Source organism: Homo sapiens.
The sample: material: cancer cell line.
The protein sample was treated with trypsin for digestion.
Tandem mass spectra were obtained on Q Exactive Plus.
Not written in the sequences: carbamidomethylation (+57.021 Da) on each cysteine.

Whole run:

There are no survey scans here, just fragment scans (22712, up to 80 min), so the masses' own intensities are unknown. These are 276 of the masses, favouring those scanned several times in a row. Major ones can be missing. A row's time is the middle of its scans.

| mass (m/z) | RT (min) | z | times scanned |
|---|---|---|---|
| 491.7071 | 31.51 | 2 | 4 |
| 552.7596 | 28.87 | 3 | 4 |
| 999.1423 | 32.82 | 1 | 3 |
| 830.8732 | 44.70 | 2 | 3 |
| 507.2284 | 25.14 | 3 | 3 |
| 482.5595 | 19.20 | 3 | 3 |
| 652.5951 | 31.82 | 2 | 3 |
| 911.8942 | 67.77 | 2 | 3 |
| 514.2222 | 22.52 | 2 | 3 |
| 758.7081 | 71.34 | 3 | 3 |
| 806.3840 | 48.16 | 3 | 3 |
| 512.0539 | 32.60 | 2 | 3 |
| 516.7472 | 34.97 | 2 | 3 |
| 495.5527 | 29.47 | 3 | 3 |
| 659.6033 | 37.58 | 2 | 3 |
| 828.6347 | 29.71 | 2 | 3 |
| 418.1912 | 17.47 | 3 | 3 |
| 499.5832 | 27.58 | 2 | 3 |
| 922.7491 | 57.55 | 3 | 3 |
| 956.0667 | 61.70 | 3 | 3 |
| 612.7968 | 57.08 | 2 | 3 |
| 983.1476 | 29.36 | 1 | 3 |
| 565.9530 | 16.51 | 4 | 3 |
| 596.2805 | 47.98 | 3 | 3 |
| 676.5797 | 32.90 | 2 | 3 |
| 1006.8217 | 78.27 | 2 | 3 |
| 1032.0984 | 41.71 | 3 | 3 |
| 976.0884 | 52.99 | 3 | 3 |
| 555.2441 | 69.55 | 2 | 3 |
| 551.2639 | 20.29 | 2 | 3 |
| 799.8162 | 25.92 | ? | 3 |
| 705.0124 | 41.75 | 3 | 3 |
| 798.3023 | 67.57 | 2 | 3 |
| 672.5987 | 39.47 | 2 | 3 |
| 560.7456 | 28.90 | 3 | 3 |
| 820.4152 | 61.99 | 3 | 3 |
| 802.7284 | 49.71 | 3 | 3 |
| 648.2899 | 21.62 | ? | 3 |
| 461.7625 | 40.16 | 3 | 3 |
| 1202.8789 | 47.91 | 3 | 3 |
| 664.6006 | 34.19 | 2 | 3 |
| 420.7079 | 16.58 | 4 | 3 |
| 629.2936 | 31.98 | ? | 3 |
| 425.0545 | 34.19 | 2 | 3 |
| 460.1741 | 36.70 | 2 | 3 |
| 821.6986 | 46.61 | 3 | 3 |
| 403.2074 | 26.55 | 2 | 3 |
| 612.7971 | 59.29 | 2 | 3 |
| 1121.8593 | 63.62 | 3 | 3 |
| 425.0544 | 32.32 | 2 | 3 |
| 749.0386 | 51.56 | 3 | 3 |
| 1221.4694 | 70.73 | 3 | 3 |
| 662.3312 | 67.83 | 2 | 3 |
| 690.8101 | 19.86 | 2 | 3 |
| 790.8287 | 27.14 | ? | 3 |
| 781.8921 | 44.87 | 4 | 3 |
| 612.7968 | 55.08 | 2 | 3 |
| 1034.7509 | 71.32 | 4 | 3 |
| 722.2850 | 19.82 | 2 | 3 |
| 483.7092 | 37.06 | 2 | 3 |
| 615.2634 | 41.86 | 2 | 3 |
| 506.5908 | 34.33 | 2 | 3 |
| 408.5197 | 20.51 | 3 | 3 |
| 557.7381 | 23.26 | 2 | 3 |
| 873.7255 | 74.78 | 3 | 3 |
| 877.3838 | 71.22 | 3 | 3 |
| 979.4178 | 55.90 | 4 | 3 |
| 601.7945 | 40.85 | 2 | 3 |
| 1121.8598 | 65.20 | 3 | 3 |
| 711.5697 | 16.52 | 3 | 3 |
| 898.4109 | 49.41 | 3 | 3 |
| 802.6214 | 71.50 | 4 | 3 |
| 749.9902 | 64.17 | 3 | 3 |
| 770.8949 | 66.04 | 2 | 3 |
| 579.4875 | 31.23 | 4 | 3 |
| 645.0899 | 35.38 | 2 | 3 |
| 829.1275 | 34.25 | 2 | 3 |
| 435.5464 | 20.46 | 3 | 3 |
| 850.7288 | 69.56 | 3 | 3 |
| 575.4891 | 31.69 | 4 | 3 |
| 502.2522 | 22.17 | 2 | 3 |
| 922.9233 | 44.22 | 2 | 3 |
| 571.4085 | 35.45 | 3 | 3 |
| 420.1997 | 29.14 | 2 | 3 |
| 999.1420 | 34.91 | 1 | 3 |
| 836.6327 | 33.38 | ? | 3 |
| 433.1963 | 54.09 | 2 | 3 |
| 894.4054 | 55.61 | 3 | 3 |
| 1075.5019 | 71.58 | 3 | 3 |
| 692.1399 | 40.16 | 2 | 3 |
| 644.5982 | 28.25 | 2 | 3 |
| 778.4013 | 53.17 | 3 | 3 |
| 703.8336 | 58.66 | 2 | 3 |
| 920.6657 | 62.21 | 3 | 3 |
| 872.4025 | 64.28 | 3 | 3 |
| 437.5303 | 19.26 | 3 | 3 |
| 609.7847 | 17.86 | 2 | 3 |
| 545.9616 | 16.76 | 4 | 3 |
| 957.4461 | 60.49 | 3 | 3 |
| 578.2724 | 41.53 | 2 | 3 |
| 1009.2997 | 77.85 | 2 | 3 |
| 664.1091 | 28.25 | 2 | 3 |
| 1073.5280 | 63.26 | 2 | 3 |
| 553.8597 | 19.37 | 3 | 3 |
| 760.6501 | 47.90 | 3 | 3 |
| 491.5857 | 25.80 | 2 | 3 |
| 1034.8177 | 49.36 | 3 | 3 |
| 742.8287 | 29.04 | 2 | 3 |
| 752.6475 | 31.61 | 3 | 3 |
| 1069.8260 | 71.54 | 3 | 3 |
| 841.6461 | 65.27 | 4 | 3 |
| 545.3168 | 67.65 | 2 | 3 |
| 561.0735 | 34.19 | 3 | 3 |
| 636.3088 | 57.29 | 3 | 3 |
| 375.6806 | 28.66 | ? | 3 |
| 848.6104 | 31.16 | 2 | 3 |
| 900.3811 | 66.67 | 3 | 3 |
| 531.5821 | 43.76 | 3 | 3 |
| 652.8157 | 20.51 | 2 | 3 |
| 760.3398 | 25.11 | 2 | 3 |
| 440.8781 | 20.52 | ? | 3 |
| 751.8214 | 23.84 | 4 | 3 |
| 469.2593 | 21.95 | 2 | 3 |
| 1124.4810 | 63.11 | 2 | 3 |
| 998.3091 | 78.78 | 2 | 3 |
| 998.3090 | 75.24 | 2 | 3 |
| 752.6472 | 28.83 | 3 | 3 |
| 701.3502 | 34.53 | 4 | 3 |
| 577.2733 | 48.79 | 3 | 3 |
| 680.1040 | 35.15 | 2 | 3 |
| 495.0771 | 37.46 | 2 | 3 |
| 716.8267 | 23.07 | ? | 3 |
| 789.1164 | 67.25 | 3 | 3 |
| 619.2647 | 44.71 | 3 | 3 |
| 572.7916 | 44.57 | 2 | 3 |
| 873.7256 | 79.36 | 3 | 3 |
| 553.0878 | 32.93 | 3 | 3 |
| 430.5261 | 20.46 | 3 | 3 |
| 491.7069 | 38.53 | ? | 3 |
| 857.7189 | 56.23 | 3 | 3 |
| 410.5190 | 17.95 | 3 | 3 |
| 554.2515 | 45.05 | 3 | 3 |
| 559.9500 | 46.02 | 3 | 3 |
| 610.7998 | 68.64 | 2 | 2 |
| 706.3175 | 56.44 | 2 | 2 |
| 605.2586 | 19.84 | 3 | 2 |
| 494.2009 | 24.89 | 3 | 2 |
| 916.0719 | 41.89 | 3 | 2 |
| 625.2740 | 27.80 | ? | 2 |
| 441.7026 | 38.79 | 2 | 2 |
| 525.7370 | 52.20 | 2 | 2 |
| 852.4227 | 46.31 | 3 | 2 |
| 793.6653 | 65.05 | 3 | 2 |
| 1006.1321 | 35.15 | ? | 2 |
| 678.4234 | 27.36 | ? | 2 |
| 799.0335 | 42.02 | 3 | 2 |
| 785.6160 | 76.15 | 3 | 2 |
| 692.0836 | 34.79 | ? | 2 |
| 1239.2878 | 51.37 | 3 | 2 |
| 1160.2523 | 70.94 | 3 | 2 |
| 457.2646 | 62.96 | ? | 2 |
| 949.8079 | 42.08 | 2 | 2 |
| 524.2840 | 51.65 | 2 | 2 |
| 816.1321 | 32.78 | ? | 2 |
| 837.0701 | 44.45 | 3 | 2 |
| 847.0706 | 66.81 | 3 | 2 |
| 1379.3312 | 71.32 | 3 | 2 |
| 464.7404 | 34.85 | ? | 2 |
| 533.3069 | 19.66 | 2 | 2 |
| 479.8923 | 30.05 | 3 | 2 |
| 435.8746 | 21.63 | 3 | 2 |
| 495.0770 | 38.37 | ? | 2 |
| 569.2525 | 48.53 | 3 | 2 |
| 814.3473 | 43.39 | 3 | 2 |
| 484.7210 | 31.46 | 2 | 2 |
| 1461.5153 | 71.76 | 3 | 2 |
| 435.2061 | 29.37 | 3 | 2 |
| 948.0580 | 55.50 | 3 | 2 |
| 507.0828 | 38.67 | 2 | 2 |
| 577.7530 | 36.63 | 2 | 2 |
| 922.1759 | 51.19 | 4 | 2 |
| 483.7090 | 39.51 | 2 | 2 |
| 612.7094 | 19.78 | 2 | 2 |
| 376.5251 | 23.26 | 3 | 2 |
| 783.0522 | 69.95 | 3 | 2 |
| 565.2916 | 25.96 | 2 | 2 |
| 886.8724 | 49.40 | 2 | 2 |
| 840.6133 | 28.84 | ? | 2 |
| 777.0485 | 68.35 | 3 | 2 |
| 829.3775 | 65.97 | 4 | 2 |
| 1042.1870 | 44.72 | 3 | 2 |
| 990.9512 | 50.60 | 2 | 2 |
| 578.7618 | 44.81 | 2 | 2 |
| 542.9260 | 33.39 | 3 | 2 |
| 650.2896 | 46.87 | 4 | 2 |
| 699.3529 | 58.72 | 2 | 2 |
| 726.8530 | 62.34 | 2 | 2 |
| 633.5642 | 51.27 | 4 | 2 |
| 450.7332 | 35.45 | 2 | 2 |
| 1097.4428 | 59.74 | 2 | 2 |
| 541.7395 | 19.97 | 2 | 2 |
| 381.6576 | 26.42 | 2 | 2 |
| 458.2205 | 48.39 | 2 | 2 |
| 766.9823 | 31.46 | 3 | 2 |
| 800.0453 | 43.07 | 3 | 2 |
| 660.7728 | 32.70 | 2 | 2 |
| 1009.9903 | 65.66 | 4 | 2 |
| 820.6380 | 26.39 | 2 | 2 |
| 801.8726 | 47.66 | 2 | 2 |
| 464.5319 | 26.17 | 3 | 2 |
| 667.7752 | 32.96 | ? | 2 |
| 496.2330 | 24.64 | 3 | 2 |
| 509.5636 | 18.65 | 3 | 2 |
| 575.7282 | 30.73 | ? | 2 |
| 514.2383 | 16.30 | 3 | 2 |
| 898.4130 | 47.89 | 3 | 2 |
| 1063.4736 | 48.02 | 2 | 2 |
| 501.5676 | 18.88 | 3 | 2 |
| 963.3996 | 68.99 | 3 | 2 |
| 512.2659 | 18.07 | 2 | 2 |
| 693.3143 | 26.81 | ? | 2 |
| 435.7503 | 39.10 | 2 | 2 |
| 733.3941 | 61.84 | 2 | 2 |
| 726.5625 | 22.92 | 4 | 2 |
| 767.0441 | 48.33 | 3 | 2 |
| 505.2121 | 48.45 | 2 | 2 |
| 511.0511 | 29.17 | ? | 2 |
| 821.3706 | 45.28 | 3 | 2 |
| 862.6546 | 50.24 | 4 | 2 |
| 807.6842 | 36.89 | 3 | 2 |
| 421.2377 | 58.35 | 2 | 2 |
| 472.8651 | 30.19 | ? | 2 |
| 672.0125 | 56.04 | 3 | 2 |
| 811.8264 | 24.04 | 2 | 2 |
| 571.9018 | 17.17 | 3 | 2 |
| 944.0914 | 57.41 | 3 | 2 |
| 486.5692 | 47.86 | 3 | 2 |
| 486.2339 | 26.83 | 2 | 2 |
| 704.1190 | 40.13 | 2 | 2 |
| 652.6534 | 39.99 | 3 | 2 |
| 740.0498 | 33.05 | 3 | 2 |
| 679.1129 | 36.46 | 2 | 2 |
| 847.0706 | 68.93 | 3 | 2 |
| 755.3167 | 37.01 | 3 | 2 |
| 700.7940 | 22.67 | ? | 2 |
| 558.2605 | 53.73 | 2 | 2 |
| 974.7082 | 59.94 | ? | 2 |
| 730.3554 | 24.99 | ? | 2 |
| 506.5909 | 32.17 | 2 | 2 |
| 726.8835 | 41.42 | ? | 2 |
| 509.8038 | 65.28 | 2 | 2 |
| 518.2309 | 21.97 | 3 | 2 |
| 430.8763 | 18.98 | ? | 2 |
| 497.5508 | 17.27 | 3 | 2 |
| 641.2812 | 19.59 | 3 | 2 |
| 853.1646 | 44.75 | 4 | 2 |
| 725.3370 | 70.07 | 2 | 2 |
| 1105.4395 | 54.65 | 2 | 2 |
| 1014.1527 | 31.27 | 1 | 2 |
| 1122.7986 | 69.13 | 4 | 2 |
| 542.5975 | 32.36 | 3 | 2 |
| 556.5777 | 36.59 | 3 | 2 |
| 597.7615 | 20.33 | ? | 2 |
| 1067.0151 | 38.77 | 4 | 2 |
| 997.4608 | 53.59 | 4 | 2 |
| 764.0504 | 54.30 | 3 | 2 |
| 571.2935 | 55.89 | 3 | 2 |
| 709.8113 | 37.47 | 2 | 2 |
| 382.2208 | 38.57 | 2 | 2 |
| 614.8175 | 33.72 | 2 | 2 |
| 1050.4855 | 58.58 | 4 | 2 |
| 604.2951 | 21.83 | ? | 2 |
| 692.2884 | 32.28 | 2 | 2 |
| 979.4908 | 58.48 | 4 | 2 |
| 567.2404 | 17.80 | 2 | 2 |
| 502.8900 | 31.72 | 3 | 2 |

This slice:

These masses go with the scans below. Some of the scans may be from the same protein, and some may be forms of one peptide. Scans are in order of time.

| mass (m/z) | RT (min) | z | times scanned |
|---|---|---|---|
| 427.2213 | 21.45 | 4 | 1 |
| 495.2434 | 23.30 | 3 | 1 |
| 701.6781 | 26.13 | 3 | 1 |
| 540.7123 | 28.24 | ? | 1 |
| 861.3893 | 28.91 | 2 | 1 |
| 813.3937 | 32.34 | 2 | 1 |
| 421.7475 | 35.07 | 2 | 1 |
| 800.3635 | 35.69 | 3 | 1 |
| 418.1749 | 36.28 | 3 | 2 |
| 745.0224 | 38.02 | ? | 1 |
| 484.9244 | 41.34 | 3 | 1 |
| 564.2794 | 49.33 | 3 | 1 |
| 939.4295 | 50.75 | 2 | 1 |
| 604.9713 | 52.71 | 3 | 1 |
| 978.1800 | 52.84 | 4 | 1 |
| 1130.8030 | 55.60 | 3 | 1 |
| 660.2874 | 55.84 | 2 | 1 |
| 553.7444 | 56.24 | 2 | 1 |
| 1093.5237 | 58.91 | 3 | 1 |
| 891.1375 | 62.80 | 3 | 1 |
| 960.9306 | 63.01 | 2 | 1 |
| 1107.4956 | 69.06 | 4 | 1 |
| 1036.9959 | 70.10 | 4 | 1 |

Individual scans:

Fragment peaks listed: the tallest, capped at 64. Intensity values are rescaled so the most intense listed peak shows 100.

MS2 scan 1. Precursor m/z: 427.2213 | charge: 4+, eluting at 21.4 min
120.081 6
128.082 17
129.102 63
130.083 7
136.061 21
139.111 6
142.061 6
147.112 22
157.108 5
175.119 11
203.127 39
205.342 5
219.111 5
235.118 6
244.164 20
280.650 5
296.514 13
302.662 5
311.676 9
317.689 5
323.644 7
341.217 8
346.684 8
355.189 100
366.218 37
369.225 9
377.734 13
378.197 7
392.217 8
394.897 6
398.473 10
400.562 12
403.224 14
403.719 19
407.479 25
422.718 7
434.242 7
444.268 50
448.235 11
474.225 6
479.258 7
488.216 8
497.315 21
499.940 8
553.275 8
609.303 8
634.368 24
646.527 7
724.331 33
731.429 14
Likeliest peptide: RERPTS(+79.97)PAPHRPPK
Reliability: moderate
Other contenders: RERPT(+79.97)SPAPHRPPK [very weak]
The fragments leave the site open.
From: NAD-dependent protein deacylase sirtuin-6 (SIRT6, Q8N6T7)
Fragment ions (best match): y1-H2O+ at 129.102 | y1+ at 147.112 | y2+ at 244.164 | b5-H2O++ at 311.676 | y5++ at 317.689 | y3+ at 341.217 | b6-H3PO4++ at 355.189 | y6++ at 366.218 | b7-H3PO4++ at 403.719 | parent-H2O++++ at 422.718 | b8++ at 488.216 | y4+ at 497.315 | y5+ at 634.368 | y6+ at 731.429

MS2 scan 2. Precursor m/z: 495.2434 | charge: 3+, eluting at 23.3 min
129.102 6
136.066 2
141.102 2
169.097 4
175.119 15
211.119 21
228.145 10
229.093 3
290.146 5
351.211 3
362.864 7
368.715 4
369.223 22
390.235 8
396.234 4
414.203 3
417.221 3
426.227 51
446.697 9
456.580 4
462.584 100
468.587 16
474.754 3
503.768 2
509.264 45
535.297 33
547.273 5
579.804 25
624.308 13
Likeliest peptide: ARPAPSRDPS(+79.97)PPR
Reliability: very strong
Other contenders: none close
From: Nucleolar MIF4G domain-containing protein 1 (NOM1, Q5C9Z4)
Fragment ions: internal-PA-CO at 141.102 | internal-PA at 169.097 | y1+ at 175.119 | b2-NH3+ at 211.119 | b2+ at 228.145 | y3-H2O+ at 351.211 | b7++ at 368.715 | y3+ at 369.223 | b4+ at 396.234 | b8-H2O++ at 417.221 | b8++ at 426.227 | parent-H3PO4+++ at 462.584 | b9++ at 474.754 | b10-H3PO4++ at 509.264 | y5-H3PO4+ at 535.297 | y11-H3PO4++ at 579.804 | internal-PAPSRD at 624.308

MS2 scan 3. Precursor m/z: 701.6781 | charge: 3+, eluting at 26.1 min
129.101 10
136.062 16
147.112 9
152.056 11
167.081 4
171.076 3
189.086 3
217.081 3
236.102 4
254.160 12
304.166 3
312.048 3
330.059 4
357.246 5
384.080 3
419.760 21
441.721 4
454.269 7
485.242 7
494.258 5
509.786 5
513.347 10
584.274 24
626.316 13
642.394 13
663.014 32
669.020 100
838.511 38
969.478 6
Likeliest peptide: RPNKQEESES(+79.97)PVERPLK
Reliability: very strong
Other contenders: none close
From: SRSF protein kinase 1 (SRPK1, Q96SB4)
Fragment ions: y1-H2O+ at 129.101 | y1+ at 147.112 | internal-ES-CO at 189.086 | internal-ES at 217.081 | b2+ at 254.160 | b5-NH3++ at 304.166 | y3+ at 357.246 | internal-SES(+79.97) at 384.080 | y7++ at 419.760 | b7++ at 441.721 | y8-H3PO4++ at 454.269 | b8++ at 485.242 | y8-H2O++ at 494.258 | y4+ at 513.347 | b10-H3PO4++ at 584.274 | y5+ at 642.394 | parent-H3PO4+++ at 669.020 | y7+ at 838.511 | b8+ at 969.478

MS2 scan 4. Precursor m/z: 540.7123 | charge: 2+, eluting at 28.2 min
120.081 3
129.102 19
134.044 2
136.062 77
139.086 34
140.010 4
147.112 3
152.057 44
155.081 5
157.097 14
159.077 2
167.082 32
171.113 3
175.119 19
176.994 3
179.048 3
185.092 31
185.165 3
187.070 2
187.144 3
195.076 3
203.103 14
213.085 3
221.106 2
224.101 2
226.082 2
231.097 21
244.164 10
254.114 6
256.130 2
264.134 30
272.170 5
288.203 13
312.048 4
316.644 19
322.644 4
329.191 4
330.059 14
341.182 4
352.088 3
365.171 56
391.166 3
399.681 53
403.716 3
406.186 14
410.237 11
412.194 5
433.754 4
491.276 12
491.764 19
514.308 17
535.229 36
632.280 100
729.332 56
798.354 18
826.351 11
Likeliest peptide: SPS(+79.97)PPEACR
Reliability: very strong
Other contenders: none close
From: Interferon regulatory factor 8 (IRF8, Q02556)
Fragment ions: a2+ at 157.097 | b2-H2O+ at 167.082 | y1+ at 175.119 | b2+ at 185.092 | b3-H3PO4+ at 254.114 | y5++ at 316.644 | b3+ at 352.088 | y6++ at 365.171 | y7-H3PO4++ at 399.681 | y3+ at 406.186 | y4+ at 535.229 | y5+ at 632.280 | y6+ at 729.332 | y7-H3PO4+ at 798.354

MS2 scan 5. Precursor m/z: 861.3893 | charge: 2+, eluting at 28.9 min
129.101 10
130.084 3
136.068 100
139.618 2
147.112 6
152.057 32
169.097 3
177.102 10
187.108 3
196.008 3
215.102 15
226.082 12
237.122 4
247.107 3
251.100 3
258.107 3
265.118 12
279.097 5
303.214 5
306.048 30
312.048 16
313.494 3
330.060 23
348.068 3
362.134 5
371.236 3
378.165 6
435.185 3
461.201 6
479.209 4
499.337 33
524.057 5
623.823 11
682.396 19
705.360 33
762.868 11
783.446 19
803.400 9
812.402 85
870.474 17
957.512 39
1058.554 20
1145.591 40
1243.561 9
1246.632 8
Likeliest peptide: VDYTSTSSTGGS(+79.97)PVRK
Reliability: strong
Other contenders: none close
From: E3 ubiquitin-protein ligase RBBP6 (RBBP6, Q7Z6E9)
Fragment ions: y1-H2O+ at 129.101 | y1-NH3+ at 130.084 | y1+ at 147.112 | a2+ at 187.108 | b2+ at 215.102 | internal-YT-CO at 237.122 | internal-YT-H2O at 247.107 | internal-DY-CO at 251.100 | internal-YT at 265.118 | internal-DY at 279.097 | y2+ at 303.214 | b3+ at 378.165 | b4-H2O+ at 461.201 | b4+ at 479.209 | y4+ at 499.337 | y13-H3PO4++ at 623.823 | y7-H3PO4+ at 682.396 | y14-H3PO4++ at 705.360 | y15-H3PO4++ at 762.868 | y8-H3PO4+ at 783.446 | parent-H3PO4++ at 812.402 | y9-H3PO4+ at 870.474 | y10-H3PO4+ at 957.512 | y11-H3PO4+ at 1058.554 | y12-H3PO4+ at 1145.591 | y12+ at 1243.561 | y13-H3PO4+ at 1246.632

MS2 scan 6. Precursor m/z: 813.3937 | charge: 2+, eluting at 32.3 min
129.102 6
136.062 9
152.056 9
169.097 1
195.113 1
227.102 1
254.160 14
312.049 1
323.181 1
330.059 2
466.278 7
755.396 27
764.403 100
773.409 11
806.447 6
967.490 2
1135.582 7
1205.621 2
Likeliest peptide: RPS(+79.97)VNGEPGSVPPPR
Reliability: strong
Other contenders: none close
From: EH domain-binding protein 1-like protein 1 (EHBP1L1, Q8N3D4)
Fragment ions: internal-PP at 195.113 | internal-EP at 227.102 | b2+ at 254.160 | b3-H3PO4+ at 323.181 | y4+ at 466.278 | parent-H3PO4++ at 764.403 | y8+ at 806.447 | y12+ at 1205.621

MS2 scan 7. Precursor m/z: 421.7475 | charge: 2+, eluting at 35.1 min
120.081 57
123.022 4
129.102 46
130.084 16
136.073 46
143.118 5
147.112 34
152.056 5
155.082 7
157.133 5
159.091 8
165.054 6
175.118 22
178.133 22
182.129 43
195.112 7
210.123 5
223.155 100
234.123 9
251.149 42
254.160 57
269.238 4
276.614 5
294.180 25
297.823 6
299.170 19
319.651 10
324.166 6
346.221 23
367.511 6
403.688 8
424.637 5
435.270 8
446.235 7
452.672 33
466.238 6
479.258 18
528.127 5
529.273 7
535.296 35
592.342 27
Likeliest peptide: HILANFK
Reliability: strong
Other contenders: none close
From: Translationally-controlled tumor protein (TPT1, P13693) (or a close relative)
Fragment ions: F immonium at 120.081 | y1-H2O+ at 129.102 | y1-NH3+ at 130.084 | y1+ at 147.112 | a2+ at 223.155 | b2+ at 251.149 | y2+ at 294.180 | internal-LAN at 299.170 | b3-H2O+ at 346.221 | b4+ at 435.270 | internal-LANF at 446.235 | y4+ at 479.258 | y5+ at 592.342

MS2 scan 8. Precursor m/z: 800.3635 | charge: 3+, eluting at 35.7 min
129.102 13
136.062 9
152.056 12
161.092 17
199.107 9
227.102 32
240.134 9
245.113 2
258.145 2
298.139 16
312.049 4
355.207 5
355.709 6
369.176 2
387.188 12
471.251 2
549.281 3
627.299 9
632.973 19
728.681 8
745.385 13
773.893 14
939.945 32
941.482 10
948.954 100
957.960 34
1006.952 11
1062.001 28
Likeliest peptide: KEKPELSEPSHLNGPS(+79.97)SDPEAA
Reliability: weak
Other contenders: KEKPELSEPSHLNGPSS(+79.97)DPEAA [very weak]
The fragments leave the site open.
From: Serine/threonine-protein kinase WNK1 (WNK1, Q9H4A3)
Fragment ions (best match): y2+ at 161.092 | b2-H2O+ at 240.134 | b2+ at 258.145 | internal-PEA at 298.139 | y4-H2O+ at 369.176 | y4+ at 387.188 | b8++ at 471.251 | internal-PSHLN at 549.281 | b13++ at 745.385 | b14++ at 773.893 | b8+ at 941.482 | b18-H3PO4++ at 957.960 | b18++ at 1006.952

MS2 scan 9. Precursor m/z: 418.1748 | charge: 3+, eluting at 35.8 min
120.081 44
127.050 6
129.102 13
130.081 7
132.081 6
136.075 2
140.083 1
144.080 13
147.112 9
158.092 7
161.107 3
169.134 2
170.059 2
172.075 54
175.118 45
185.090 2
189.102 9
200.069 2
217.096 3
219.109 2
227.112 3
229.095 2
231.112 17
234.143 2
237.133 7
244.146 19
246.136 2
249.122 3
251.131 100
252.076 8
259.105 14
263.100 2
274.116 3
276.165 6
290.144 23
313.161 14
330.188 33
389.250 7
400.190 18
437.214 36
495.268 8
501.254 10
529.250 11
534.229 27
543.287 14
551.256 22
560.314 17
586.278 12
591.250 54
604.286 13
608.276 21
Likeliest peptide: RSS(+79.97)SFGNFDR
Reliability: weak
Other contenders: RSSS(+79.97)FGNFDR [very weak]; RS(+79.97)SSFGNFDR [very weak]
The fragments leave the site open.
From: SAM domain-containing protein SAMSN-1 (SAMSN1, Q9NSI8)
Fragment ions (best match): F immonium at 120.081 | y1-NH3+ at 158.092 | y1+ at 175.118 | y3++ at 219.109 | b2-NH3+ at 227.112 | internal-FD at 263.100 | y2+ at 290.144 | b3-H3PO4+ at 313.161 | b4-H3PO4+ at 400.190 | y3+ at 437.214 | y4-NH3+ at 534.229 | y4+ at 551.256 | y5-NH3+ at 591.250 | b6-H3PO4+ at 604.286 | y5+ at 608.276

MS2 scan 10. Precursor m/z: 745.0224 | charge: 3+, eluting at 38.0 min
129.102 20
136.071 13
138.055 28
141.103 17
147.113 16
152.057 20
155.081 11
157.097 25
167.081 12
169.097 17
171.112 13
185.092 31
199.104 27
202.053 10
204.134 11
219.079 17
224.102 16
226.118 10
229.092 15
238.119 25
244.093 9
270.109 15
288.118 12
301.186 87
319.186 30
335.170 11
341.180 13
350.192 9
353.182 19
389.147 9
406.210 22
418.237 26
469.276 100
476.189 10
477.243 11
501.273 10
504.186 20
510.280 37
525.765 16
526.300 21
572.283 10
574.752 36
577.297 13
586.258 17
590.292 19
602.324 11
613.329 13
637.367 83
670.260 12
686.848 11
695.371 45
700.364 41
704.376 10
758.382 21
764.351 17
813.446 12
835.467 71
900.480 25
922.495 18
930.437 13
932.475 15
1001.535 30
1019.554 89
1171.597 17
Likeliest peptide: ESAAPAS(+79.97)PAPSPAPSPTPAPPQK
Reliability: weak
Other contenders: ESAAPASPAPS(+79.97)PAPSPTPAPPQK [very weak]
The fragments leave the site open.
From: MAP7 domain-containing protein 1 (MAP7D1, Q3KQU3)
Fragment ions (best match): y1-H2O+ at 129.102 | y1+ at 147.113 | b3-H2O+ at 270.109 | b3+ at 288.118 | y6++ at 319.186 | internal-PAPS at 353.182 | y8++ at 418.237 | y4+ at 469.276 | y10-H2O++ at 501.273 | internal-PAS(+79.97)PA at 504.186 | y10++ at 510.280 | y6+ at 637.367 | b9-H3PO4+ at 764.351 | y8+ at 835.467 | y9+ at 922.495 | y10-H2O+ at 1001.535 | y10+ at 1019.554

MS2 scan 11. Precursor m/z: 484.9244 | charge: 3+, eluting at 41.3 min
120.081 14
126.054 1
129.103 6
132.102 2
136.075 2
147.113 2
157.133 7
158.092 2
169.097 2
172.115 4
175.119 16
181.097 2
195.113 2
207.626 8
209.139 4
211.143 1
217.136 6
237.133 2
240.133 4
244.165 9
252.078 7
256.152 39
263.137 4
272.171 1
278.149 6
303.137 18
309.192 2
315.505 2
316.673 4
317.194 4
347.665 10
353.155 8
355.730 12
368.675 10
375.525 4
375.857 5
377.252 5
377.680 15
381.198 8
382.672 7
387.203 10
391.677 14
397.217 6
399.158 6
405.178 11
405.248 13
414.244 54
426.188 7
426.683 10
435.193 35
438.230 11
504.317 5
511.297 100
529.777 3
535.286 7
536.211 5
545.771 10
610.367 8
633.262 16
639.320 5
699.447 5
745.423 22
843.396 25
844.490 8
Likeliest peptide: KET(+79.97)PPPLVPPAAR
Reliability: very strong
Other contenders: none close
From: Methylosome protein WDR77 (WDR77, Q9BQA1)
Fragment ions: y1-NH3+ at 158.092 | internal-PA at 169.097 | y1+ at 175.119 | internal-PP at 195.113 | y4++ at 207.626 | internal-PL at 211.143 | b2-H2O+ at 240.133 | y5++ at 256.152 | b6-H3PO4++ at 316.673 | y3+ at 317.194 | y4-NH3+ at 397.217 | internal-PPPL at 405.248 | y4+ at 414.244 | b4-H3PO4+ at 438.230 | internal-PPPLV at 504.317 | y5+ at 511.297 | b5-H3PO4+ at 535.286 | b4+ at 536.211 | y6+ at 610.367 | b5+ at 633.262 | b7-H3PO4+ at 745.423 | b7+ at 843.396 | b8-H3PO4+ at 844.490

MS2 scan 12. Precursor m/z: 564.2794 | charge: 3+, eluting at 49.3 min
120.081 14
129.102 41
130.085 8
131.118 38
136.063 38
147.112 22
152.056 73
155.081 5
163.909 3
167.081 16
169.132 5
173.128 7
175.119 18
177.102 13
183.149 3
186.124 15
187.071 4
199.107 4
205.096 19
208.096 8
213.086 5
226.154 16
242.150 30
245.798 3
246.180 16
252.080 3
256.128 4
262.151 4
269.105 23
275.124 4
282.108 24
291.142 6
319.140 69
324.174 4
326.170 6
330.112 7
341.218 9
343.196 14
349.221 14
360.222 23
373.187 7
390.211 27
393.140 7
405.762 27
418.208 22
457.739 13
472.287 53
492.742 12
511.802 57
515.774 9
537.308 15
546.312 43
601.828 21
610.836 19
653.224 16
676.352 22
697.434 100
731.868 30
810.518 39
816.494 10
Likeliest peptide: LQMES(+79.97)PDLPKPLSR
Reliability: very strong
Other contenders: none close
From: Cyclin-dependent kinase 18 (CDK18, Q07002)
Fragment ions: y1+ at 175.119 | b2+ at 242.150 | y2+ at 262.151 | internal-PDL at 326.170 | y6++ at 349.221 | b3+ at 373.187 | y7++ at 405.762 | y4+ at 472.287 | y9++ at 511.802 | y10-H3PO4++ at 546.312 | y11-H3PO4++ at 610.836 | y12-H3PO4++ at 676.352 | y6+ at 697.434 | y7+ at 810.518

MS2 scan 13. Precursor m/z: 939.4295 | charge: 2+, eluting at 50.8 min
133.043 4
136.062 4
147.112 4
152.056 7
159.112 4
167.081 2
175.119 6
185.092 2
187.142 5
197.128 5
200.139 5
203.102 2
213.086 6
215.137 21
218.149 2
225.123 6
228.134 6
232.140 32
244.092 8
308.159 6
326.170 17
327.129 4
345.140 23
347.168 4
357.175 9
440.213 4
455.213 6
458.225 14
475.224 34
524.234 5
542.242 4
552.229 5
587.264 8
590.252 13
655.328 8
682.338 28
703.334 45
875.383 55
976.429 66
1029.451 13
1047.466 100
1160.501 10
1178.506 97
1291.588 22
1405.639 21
Likeliest peptide: EITENLMATGDLDQDGR
Reliability: very strong
Other contenders: none close
From: Plastin-2 (LCP1, P13796)
Fragment ions: y1+ at 175.119 | internal-NL-CO at 200.139 | a2+ at 215.137 | b2-H2O+ at 225.123 | internal-NL at 228.134 | y2+ at 232.140 | internal-EN at 244.092 | b3-H2O+ at 326.170 | internal-TEN-H2O at 327.129 | internal-TEN at 345.140 | y3+ at 347.168 | internal-ENL at 357.175 | b4-H2O+ at 455.213 | internal-ITEN at 458.225 | y4+ at 475.224 | y10++ at 524.234 | b5+ at 587.264 | y5+ at 590.252 | b6-H2O+ at 682.338 | y6+ at 703.334 | y8+ at 875.383 | y9+ at 976.429 | y10-H2O+ at 1029.451 | y10+ at 1047.466 | y11-H2O+ at 1160.501 | y11+ at 1178.506 | y12+ at 1291.588 | y13+ at 1405.639

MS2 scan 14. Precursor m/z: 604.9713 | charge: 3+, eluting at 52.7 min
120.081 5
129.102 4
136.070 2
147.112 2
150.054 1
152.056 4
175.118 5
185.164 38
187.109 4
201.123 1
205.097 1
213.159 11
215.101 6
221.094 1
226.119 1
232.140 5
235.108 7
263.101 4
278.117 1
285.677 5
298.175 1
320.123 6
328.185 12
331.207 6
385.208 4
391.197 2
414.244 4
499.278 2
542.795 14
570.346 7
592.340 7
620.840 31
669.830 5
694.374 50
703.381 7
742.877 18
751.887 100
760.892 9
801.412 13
Likeliest peptide: LVDFGVSAQLDRT(+79.97)VGR
Reliability: very strong
Other contenders: none close
From: TRAF2 and NCK-interacting protein kinase (TNIK, Q9UKE5) (or a close relative)
Fragment ions: F immonium at 120.081 | y1+ at 175.118 | a2+ at 185.164 | internal-VS at 187.109 | internal-FG at 205.097 | b2+ at 213.159 | internal-VD at 215.101 | y2+ at 232.140 | internal-DF-CO at 235.108 | internal-DF at 263.101 | y5-H3PO4++ at 285.677 | internal-DFG at 320.123 | b3+ at 328.185 | y3+ at 331.207 | internal-FGVS at 391.197 | y4-H3PO4+ at 414.244 | y9-H3PO4++ at 499.278 | y10-H3PO4++ at 542.795 | y5-H3PO4+ at 570.346 | y12-H3PO4++ at 620.840 | y12++ at 669.830 | y13-H3PO4++ at 694.374 | y14-H3PO4++ at 751.887

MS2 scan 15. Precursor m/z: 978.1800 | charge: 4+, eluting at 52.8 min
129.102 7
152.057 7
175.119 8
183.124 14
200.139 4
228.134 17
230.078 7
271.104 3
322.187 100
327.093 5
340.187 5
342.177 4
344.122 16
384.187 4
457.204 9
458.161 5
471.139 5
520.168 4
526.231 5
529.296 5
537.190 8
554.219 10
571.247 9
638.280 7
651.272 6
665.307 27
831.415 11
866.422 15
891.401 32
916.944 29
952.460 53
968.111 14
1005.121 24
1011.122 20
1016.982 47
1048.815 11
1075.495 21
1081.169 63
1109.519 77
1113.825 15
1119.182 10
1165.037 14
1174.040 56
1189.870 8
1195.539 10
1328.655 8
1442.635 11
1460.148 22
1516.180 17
Likeliest peptide: INNDNPLES(+79.97)NDEKEGQEATCSRPQIVPEPMDFR
Reliability: very strong
Other contenders: none close
From: Nuclear autoantigen Sp-100 (SP100, P23497)
Fragment ions: y1+ at 175.119 | a2+ at 200.139 | b2+ at 228.134 | internal-ND at 230.078 | y2+ at 322.187 | internal-PLE at 340.187 | b3+ at 342.177 | internal-NND at 344.122 | b4+ at 457.204 | internal-NNDN at 458.161 | b5-NH3+ at 554.219 | b5+ at 571.247 | b6-NH3+ at 651.272 | y5+ at 665.307 | y14++ at 866.422 | y7+ at 891.401 | y15++ at 916.944 | y16++ at 952.460 | y17++ at 1016.982 | y19++ at 1109.519 | y28+++ at 1113.825 | y20-H2O++ at 1165.037 | y20++ at 1174.040 | y11+ at 1328.655 | y26-H3PO4++ at 1516.180

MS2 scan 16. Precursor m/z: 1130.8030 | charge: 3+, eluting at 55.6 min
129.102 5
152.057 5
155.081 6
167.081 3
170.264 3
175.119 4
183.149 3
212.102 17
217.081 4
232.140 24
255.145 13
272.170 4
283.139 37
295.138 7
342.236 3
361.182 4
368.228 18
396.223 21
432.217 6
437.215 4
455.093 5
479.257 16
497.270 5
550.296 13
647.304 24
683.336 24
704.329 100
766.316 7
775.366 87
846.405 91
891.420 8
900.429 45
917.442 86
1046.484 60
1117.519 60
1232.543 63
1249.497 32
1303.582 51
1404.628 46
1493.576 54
Likeliest peptide: DEPS(+79.97)QACAEHEWAPGGALTADAEAAAGSQAEGR
Reliability: strong
Other contenders: none close
From: Potassium voltage-gated channel subfamily E regulatory beta subunit 5 (KCNE5, Q9UJ90)
Fragment ions: internal-PG at 155.081 | y1+ at 175.119 | internal-PGG at 212.102 | a2+ at 217.081 | y2+ at 232.140 | internal-APGG at 283.139 | y3+ at 361.182 | internal-PGGAL at 396.223 | y4+ at 432.217 | internal-PGGALT at 497.270 | y6+ at 647.304 | y7+ at 704.329 | y8+ at 775.366 | y9+ at 846.405 | y20-H2O++ at 891.420 | y20++ at 900.429 | y10+ at 917.442 | y11+ at 1046.484 | y12+ at 1117.519 | y13+ at 1232.543 | y14+ at 1303.582 | y15+ at 1404.628 | b13-H3PO4+ at 1493.576

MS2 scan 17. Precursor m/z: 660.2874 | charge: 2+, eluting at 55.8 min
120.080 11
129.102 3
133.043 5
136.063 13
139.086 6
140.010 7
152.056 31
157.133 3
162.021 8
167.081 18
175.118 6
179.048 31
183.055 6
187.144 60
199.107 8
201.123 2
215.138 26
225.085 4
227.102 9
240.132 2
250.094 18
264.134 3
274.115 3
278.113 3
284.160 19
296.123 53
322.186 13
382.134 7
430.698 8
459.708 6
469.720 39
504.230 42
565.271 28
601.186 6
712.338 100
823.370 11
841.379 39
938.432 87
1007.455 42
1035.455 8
Likeliest peptide: TLS(+79.97)PEFNERF
Reliability: very strong
Other contenders: none close
From: Extended synaptotagmin-1 (ESYT1, Q9BSJ8)
Fragment ions: F immonium at 120.080 | a2+ at 187.144 | internal-PE-CO at 199.107 | b2+ at 215.138 | internal-PE at 227.102 | b3-H3PO4+ at 284.160 | y2+ at 322.186 | b3+ at 382.134 | y7++ at 469.720 | y8-H3PO4++ at 504.230 | y4+ at 565.271 | y5+ at 712.338 | y6-H2O+ at 823.370 | y6+ at 841.379 | y7+ at 938.432 | y8-H3PO4+ at 1007.455

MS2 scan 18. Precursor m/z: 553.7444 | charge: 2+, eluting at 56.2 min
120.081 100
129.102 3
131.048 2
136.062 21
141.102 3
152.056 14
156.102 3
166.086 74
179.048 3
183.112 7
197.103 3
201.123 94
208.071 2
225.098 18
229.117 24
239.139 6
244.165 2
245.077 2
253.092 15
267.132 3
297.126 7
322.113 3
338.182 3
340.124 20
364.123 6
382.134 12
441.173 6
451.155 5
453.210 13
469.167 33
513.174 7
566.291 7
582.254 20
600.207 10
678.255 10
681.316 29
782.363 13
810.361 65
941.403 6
Likeliest peptide: DLISHDEMF
Reliability: very strong
Other contenders: none close
From: Translationally-controlled tumor protein (TPT1, P13693)
Fragment ions: F immonium at 120.081 | y1+ at 166.086 | internal-SH-CO at 197.103 | a2+ at 201.123 | internal-SH at 225.098 | b2+ at 229.117 | internal-DE at 245.077 | internal-HD at 253.092 | y2+ at 297.126 | internal-SHD-H2O at 322.113 | internal-ISH at 338.182 | internal-SHD at 340.124 | internal-HDE-H2O at 364.123 | internal-HDE at 382.134 | internal-ISHD at 453.210 | internal-SHDE at 469.167 | internal-HDEM at 513.174 | b5+ at 566.291 | y5+ at 678.255 | b6+ at 681.316 | a7+ at 782.363 | b7+ at 810.361 | b8+ at 941.403

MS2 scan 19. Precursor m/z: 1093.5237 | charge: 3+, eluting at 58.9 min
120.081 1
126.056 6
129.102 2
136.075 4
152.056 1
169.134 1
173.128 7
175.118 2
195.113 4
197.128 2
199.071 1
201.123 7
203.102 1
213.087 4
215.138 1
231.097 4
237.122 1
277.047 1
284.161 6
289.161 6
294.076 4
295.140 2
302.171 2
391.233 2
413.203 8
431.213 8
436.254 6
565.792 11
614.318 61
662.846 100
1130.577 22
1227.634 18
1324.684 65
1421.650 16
Likeliest peptide: SLTEISTDFDRSS(+79.97)PPLQPPPVNSLTTENR
Reliability: weak
Other contenders: SLTEISTDFDRS(+79.97)SPPLQPPPVNSLTTENR [very weak]; SLTEIS(+79.97)TDFDRSSPPLQPPPVNSLTTENR [very weak]; SLTEIST(+79.97)DFDRSSPPLQPPPVNSLTTENR [very weak]
The fragments leave the site open.
From: Ubiquitin carboxyl-terminal hydrolase CYLD (CYLD, Q9NQC7)
Fragment ions (best match): F immonium at 120.081 | internal-PV-CO at 169.134 | a2+ at 173.128 | y1+ at 175.118 | internal-PP at 195.113 | internal-PV at 197.128 | b2+ at 201.123 | internal-TT at 203.102 | internal-TE-H2O at 213.087 | internal-LT at 215.138 | internal-TE at 231.097 | b3-H2O+ at 284.161 | y2+ at 289.161 | b3+ at 302.171 | internal-PPPV at 391.233 | b4-H2O+ at 413.203 | b4+ at 431.213 | internal-PPLQ at 436.254 | y10++ at 565.792 | y11++ at 614.318 | y12++ at 662.846 | y10+ at 1130.577 | y11+ at 1227.634 | y12+ at 1324.684 | b13-H3PO4+ at 1421.650

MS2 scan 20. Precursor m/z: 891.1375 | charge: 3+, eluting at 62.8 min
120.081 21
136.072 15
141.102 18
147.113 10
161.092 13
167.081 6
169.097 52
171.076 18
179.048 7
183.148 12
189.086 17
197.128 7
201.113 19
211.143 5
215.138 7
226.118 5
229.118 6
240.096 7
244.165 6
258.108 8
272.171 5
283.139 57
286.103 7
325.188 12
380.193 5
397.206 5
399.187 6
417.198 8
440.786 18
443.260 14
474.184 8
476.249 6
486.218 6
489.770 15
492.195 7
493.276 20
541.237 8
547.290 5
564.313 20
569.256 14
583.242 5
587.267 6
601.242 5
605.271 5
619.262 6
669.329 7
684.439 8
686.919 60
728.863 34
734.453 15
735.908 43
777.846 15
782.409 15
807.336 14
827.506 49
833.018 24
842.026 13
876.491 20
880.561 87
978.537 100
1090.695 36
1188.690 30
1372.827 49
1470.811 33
Likeliest peptide: TSSTDLSDIPALPANPIPVIKNS(+79.97)IK
Reliability: very strong
Other contenders: none close
From: Poly(A) polymerase alpha (PAPOLA, P51003)
Fragment ions: internal-PA-CO at 141.102 | y1+ at 147.113 | a2+ at 161.092 | internal-PA at 169.097 | b2-H2O+ at 171.076 | internal-IP-CO at 183.148 | b2+ at 189.086 | internal-PV at 197.128 | internal-IP at 211.143 | internal-DL at 229.118 | b3-H2O+ at 258.108 | internal-PAN at 283.139 | internal-NPI at 325.188 | internal-PANP at 380.193 | internal-DIPA at 397.206 | internal-STDL at 417.198 | y8-H3PO4++ at 440.786 | y4-H3PO4+ at 443.260 | b5-H2O+ at 474.184 | y8++ at 489.770 | b5+ at 492.195 | internal-PANPI at 493.276 | y4+ at 541.237 | internal-PALPAN at 564.313 | b6-H2O+ at 587.267 | b6+ at 605.271 | y5+ at 669.329 | y6-H3PO4+ at 684.439 | y13-H3PO4++ at 686.919 | y13++ at 735.908 | y6+ at 782.409 | b8+ at 807.336 | y16-H3PO4++ at 827.506 | y16++ at 876.491 | y8-H3PO4+ at 880.561 | y8+ at 978.537 | y10-H3PO4+ at 1090.695 | y10+ at 1188.690 | y13-H3PO4+ at 1372.827 | y13+ at 1470.811

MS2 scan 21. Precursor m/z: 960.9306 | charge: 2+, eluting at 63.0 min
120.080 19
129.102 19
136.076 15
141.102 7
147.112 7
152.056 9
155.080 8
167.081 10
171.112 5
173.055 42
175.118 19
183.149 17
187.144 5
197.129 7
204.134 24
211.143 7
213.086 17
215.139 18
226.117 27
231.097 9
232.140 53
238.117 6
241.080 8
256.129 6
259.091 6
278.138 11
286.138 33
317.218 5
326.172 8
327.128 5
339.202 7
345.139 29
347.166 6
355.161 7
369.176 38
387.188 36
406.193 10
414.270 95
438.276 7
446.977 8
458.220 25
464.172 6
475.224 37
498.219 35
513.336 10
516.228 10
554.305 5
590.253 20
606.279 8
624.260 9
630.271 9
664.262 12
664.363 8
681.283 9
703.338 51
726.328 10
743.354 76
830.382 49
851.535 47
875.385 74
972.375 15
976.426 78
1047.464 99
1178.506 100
Compared with scan 13, this peptide measures about 43.00 Da heavier. Recurring here: that scan's y3+, y4+, y5+, y6+, y8+, y9+, y10+ and y11+. Moved by the same mass: scan 13's b5+ to 630.271.
Likeliest peptide: (+43.01)-EITENLMATGDLDQDGR
Reliability: strong
Other contenders: none close
From: Plastin-2 (LCP1, P13796)
Fragment ions: b1+ at 173.055 | y1+ at 175.118 | internal-IT-CO at 187.144 | internal-IT-H2O at 197.129 | internal-TE-H2O at 213.086 | internal-IT at 215.139 | internal-TE at 231.097 | y2+ at 232.140 | b2+ at 286.138 | internal-TEN-H2O at 327.128 | internal-TEN at 345.139 | y3+ at 347.166 | b3-H2O+ at 369.176 | b3+ at 387.188 | internal-ITEN at 458.220 | y4+ at 475.224 | b4-H2O+ at 498.219 | b4+ at 516.228 | y5+ at 590.253 | b5+ at 630.271 | y6+ at 703.338 | b6-NH3+ at 726.328 | b6+ at 743.354 | y8+ at 875.385 | y9+ at 976.426 | y10+ at 1047.464 | y11+ at 1178.506

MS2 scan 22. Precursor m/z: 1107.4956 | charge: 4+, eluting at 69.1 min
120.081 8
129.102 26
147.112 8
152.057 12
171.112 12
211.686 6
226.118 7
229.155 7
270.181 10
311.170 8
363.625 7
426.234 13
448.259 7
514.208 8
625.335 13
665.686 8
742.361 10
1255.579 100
Likeliest peptide: LGVATAGCVNEVTEMECGRS(+79.97)EIDELIKEPSVDDYMGMIK picked at isotope +1
Reliability: very weak
Other contenders: LGVATAGCVNEVT(+79.97)EMECGRSEIDELIKEPSVDDYMGMIK picked at isotope +1 [very weak]; LGVAT(+79.97)AGCVNEVTEMECGRSEIDELIKEPSVDDYMGMIK picked at isotope +1 [very weak]
The fragments leave the site open.
From: Interferon regulatory factor 8 (IRF8, Q02556), if the peptide is right
Fragment ions (best match): y1-H2O+ at 129.102 | y1+ at 147.112 | b2+ at 171.112 | b3+ at 270.181 | y4+ at 448.259 | y6+ at 742.361 | y11+ at 1255.579

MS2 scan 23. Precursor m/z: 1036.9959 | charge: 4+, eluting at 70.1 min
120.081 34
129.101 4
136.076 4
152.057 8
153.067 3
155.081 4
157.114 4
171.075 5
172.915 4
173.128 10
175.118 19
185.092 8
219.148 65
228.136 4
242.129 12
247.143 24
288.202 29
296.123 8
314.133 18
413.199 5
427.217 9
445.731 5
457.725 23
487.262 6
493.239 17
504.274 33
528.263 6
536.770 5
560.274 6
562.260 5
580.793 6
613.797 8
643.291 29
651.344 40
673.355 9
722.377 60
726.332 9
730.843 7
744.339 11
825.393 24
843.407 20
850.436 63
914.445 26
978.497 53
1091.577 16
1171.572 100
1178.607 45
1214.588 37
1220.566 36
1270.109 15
Likeliest peptide: VFPSEITDTVAASTAQSPGMNLSHSAS(+79.97)SLSLQQAFSELR
Reliability: very weak
Other contenders: VFPSEITDTVAASTAQSPGMNLSHS(+79.97)ASSLSLQQAFSELR [very weak]; VFPSEITDTVAASTAQSPGMNLS(+79.97)HSASSLSLQQAFSELR [very weak]; VFPSEITDTVAASTAQSPGMNLSHSASS(+79.97)LSLQQAFSELR [very weak]
The fragments leave the site open.
From: Serine/threonine-protein kinase WNK1 (WNK1, Q9H4A3)
Fragment ions (best match): F immonium at 120.081 | internal-PG at 155.081 | y1+ at 175.118 | internal-PS at 185.092 | a2+ at 219.148 | internal-NL at 228.136 | b2+ at 247.143 | y2+ at 288.202 | internal-PSE-H2O at 296.123 | internal-PSE at 314.133 | internal-PSEI at 427.217 | y4+ at 504.274 | internal-PSEIT at 528.263 | b5+ at 560.274 | y17+++ at 643.291 | y5+ at 651.344 | b6+ at 673.355 | y6+ at 722.377 | y15-H2O++ at 843.407 | y7+ at 850.436 | y8+ at 978.497 | y9+ at 1091.577 | y22-H3PO4++ at 1171.572 | y10+ at 1178.607 | y22++ at 1220.566

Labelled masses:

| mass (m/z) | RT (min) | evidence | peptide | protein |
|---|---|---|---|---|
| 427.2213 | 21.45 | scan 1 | RERPTS(+79.97)PAPHRPPK (site uncertain) | SIRT6 |
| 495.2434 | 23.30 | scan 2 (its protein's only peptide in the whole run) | ARPAPSRDPS(+79.97)PPR | NOM1 (rests on one peptide) |
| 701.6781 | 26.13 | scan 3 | RPNKQEESES(+79.97)PVERPLK | SRPK1 |
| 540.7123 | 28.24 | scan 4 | SPS(+79.97)PPEACR | IRF8 |
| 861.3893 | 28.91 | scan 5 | VDYTSTSSTGGS(+79.97)PVRK | RBBP6 |
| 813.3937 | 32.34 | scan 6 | RPS(+79.97)VNGEPGSVPPPR | EHBP1L1 |
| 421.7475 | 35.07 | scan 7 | HILANFK | TPT1 (or a close relative) |
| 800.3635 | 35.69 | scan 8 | KEKPELSEPSHLNGPS(+79.97)SDPEAA (site uncertain) | WNK1 |
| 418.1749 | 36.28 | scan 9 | RSS(+79.97)SFGNFDR (site uncertain) | SAMSN1 |
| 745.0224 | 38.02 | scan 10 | ESAAPAS(+79.97)PAPSPAPSPTPAPPQK (site uncertain) | MAP7D1 |
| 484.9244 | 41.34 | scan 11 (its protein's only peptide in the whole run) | KET(+79.97)PPPLVPPAAR | WDR77 (rests on one peptide) |
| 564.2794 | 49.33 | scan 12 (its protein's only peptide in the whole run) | LQMES(+79.97)PDLPKPLSR | CDK18 (rests on one peptide) |
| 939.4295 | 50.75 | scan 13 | EITENLMATGDLDQDGR | LCP1 |
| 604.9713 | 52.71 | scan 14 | LVDFGVSAQLDRT(+79.97)VGR | TNIK (or a close relative) |
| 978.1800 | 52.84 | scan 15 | INNDNPLES(+79.97)NDEKEGQEATCSRPQIVPEPMDFR | SP100 |
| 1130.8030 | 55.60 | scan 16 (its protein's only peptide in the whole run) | DEPS(+79.97)QACAEHEWAPGGALTADAEAAAGSQAEGR | KCNE5 (rests on one peptide) |
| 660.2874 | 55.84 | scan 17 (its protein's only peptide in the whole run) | TLS(+79.97)PEFNERF | ESYT1 (rests on one peptide) |
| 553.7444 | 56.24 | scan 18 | DLISHDEMF | TPT1 |
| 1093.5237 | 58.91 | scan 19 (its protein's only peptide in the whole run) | SLTEISTDFDRSS(+79.97)PPLQPPPVNSLTTENR (site uncertain) | CYLD (rests on one peptide) |
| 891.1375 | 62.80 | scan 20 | TSSTDLSDIPALPANPIPVIKNS(+79.97)IK | PAPOLA |
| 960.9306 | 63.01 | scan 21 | (+43.01)-EITENLMATGDLDQDGR | LCP1 |
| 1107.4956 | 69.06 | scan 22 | LGVATAGCVNEVTEMECGRS(+79.97)EIDELIKEPSVDDYMGMIK picked at isotope +1 (only a guess) | IRF8, if the peptide is right |
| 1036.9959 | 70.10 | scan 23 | VFPSEITDTVAASTAQSPGMNLSHSAS(+79.97)SLSLQQAFSELR (site uncertain) | WNK1 |

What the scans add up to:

- Scans 7 and 18: 2 peptides of Translationally-controlled tumor protein (TPT1, P13693). These scans cover residues 6-14 and 124-130 of its 172 residues. 1 of the peptides could also come from a close relative.
- Scans 8 and 23: 2 peptides of Serine/threonine-protein kinase WNK1 (WNK1, Q9H4A3). These scans cover residues 1273-1311 and 1996-2017 of its 2382 residues.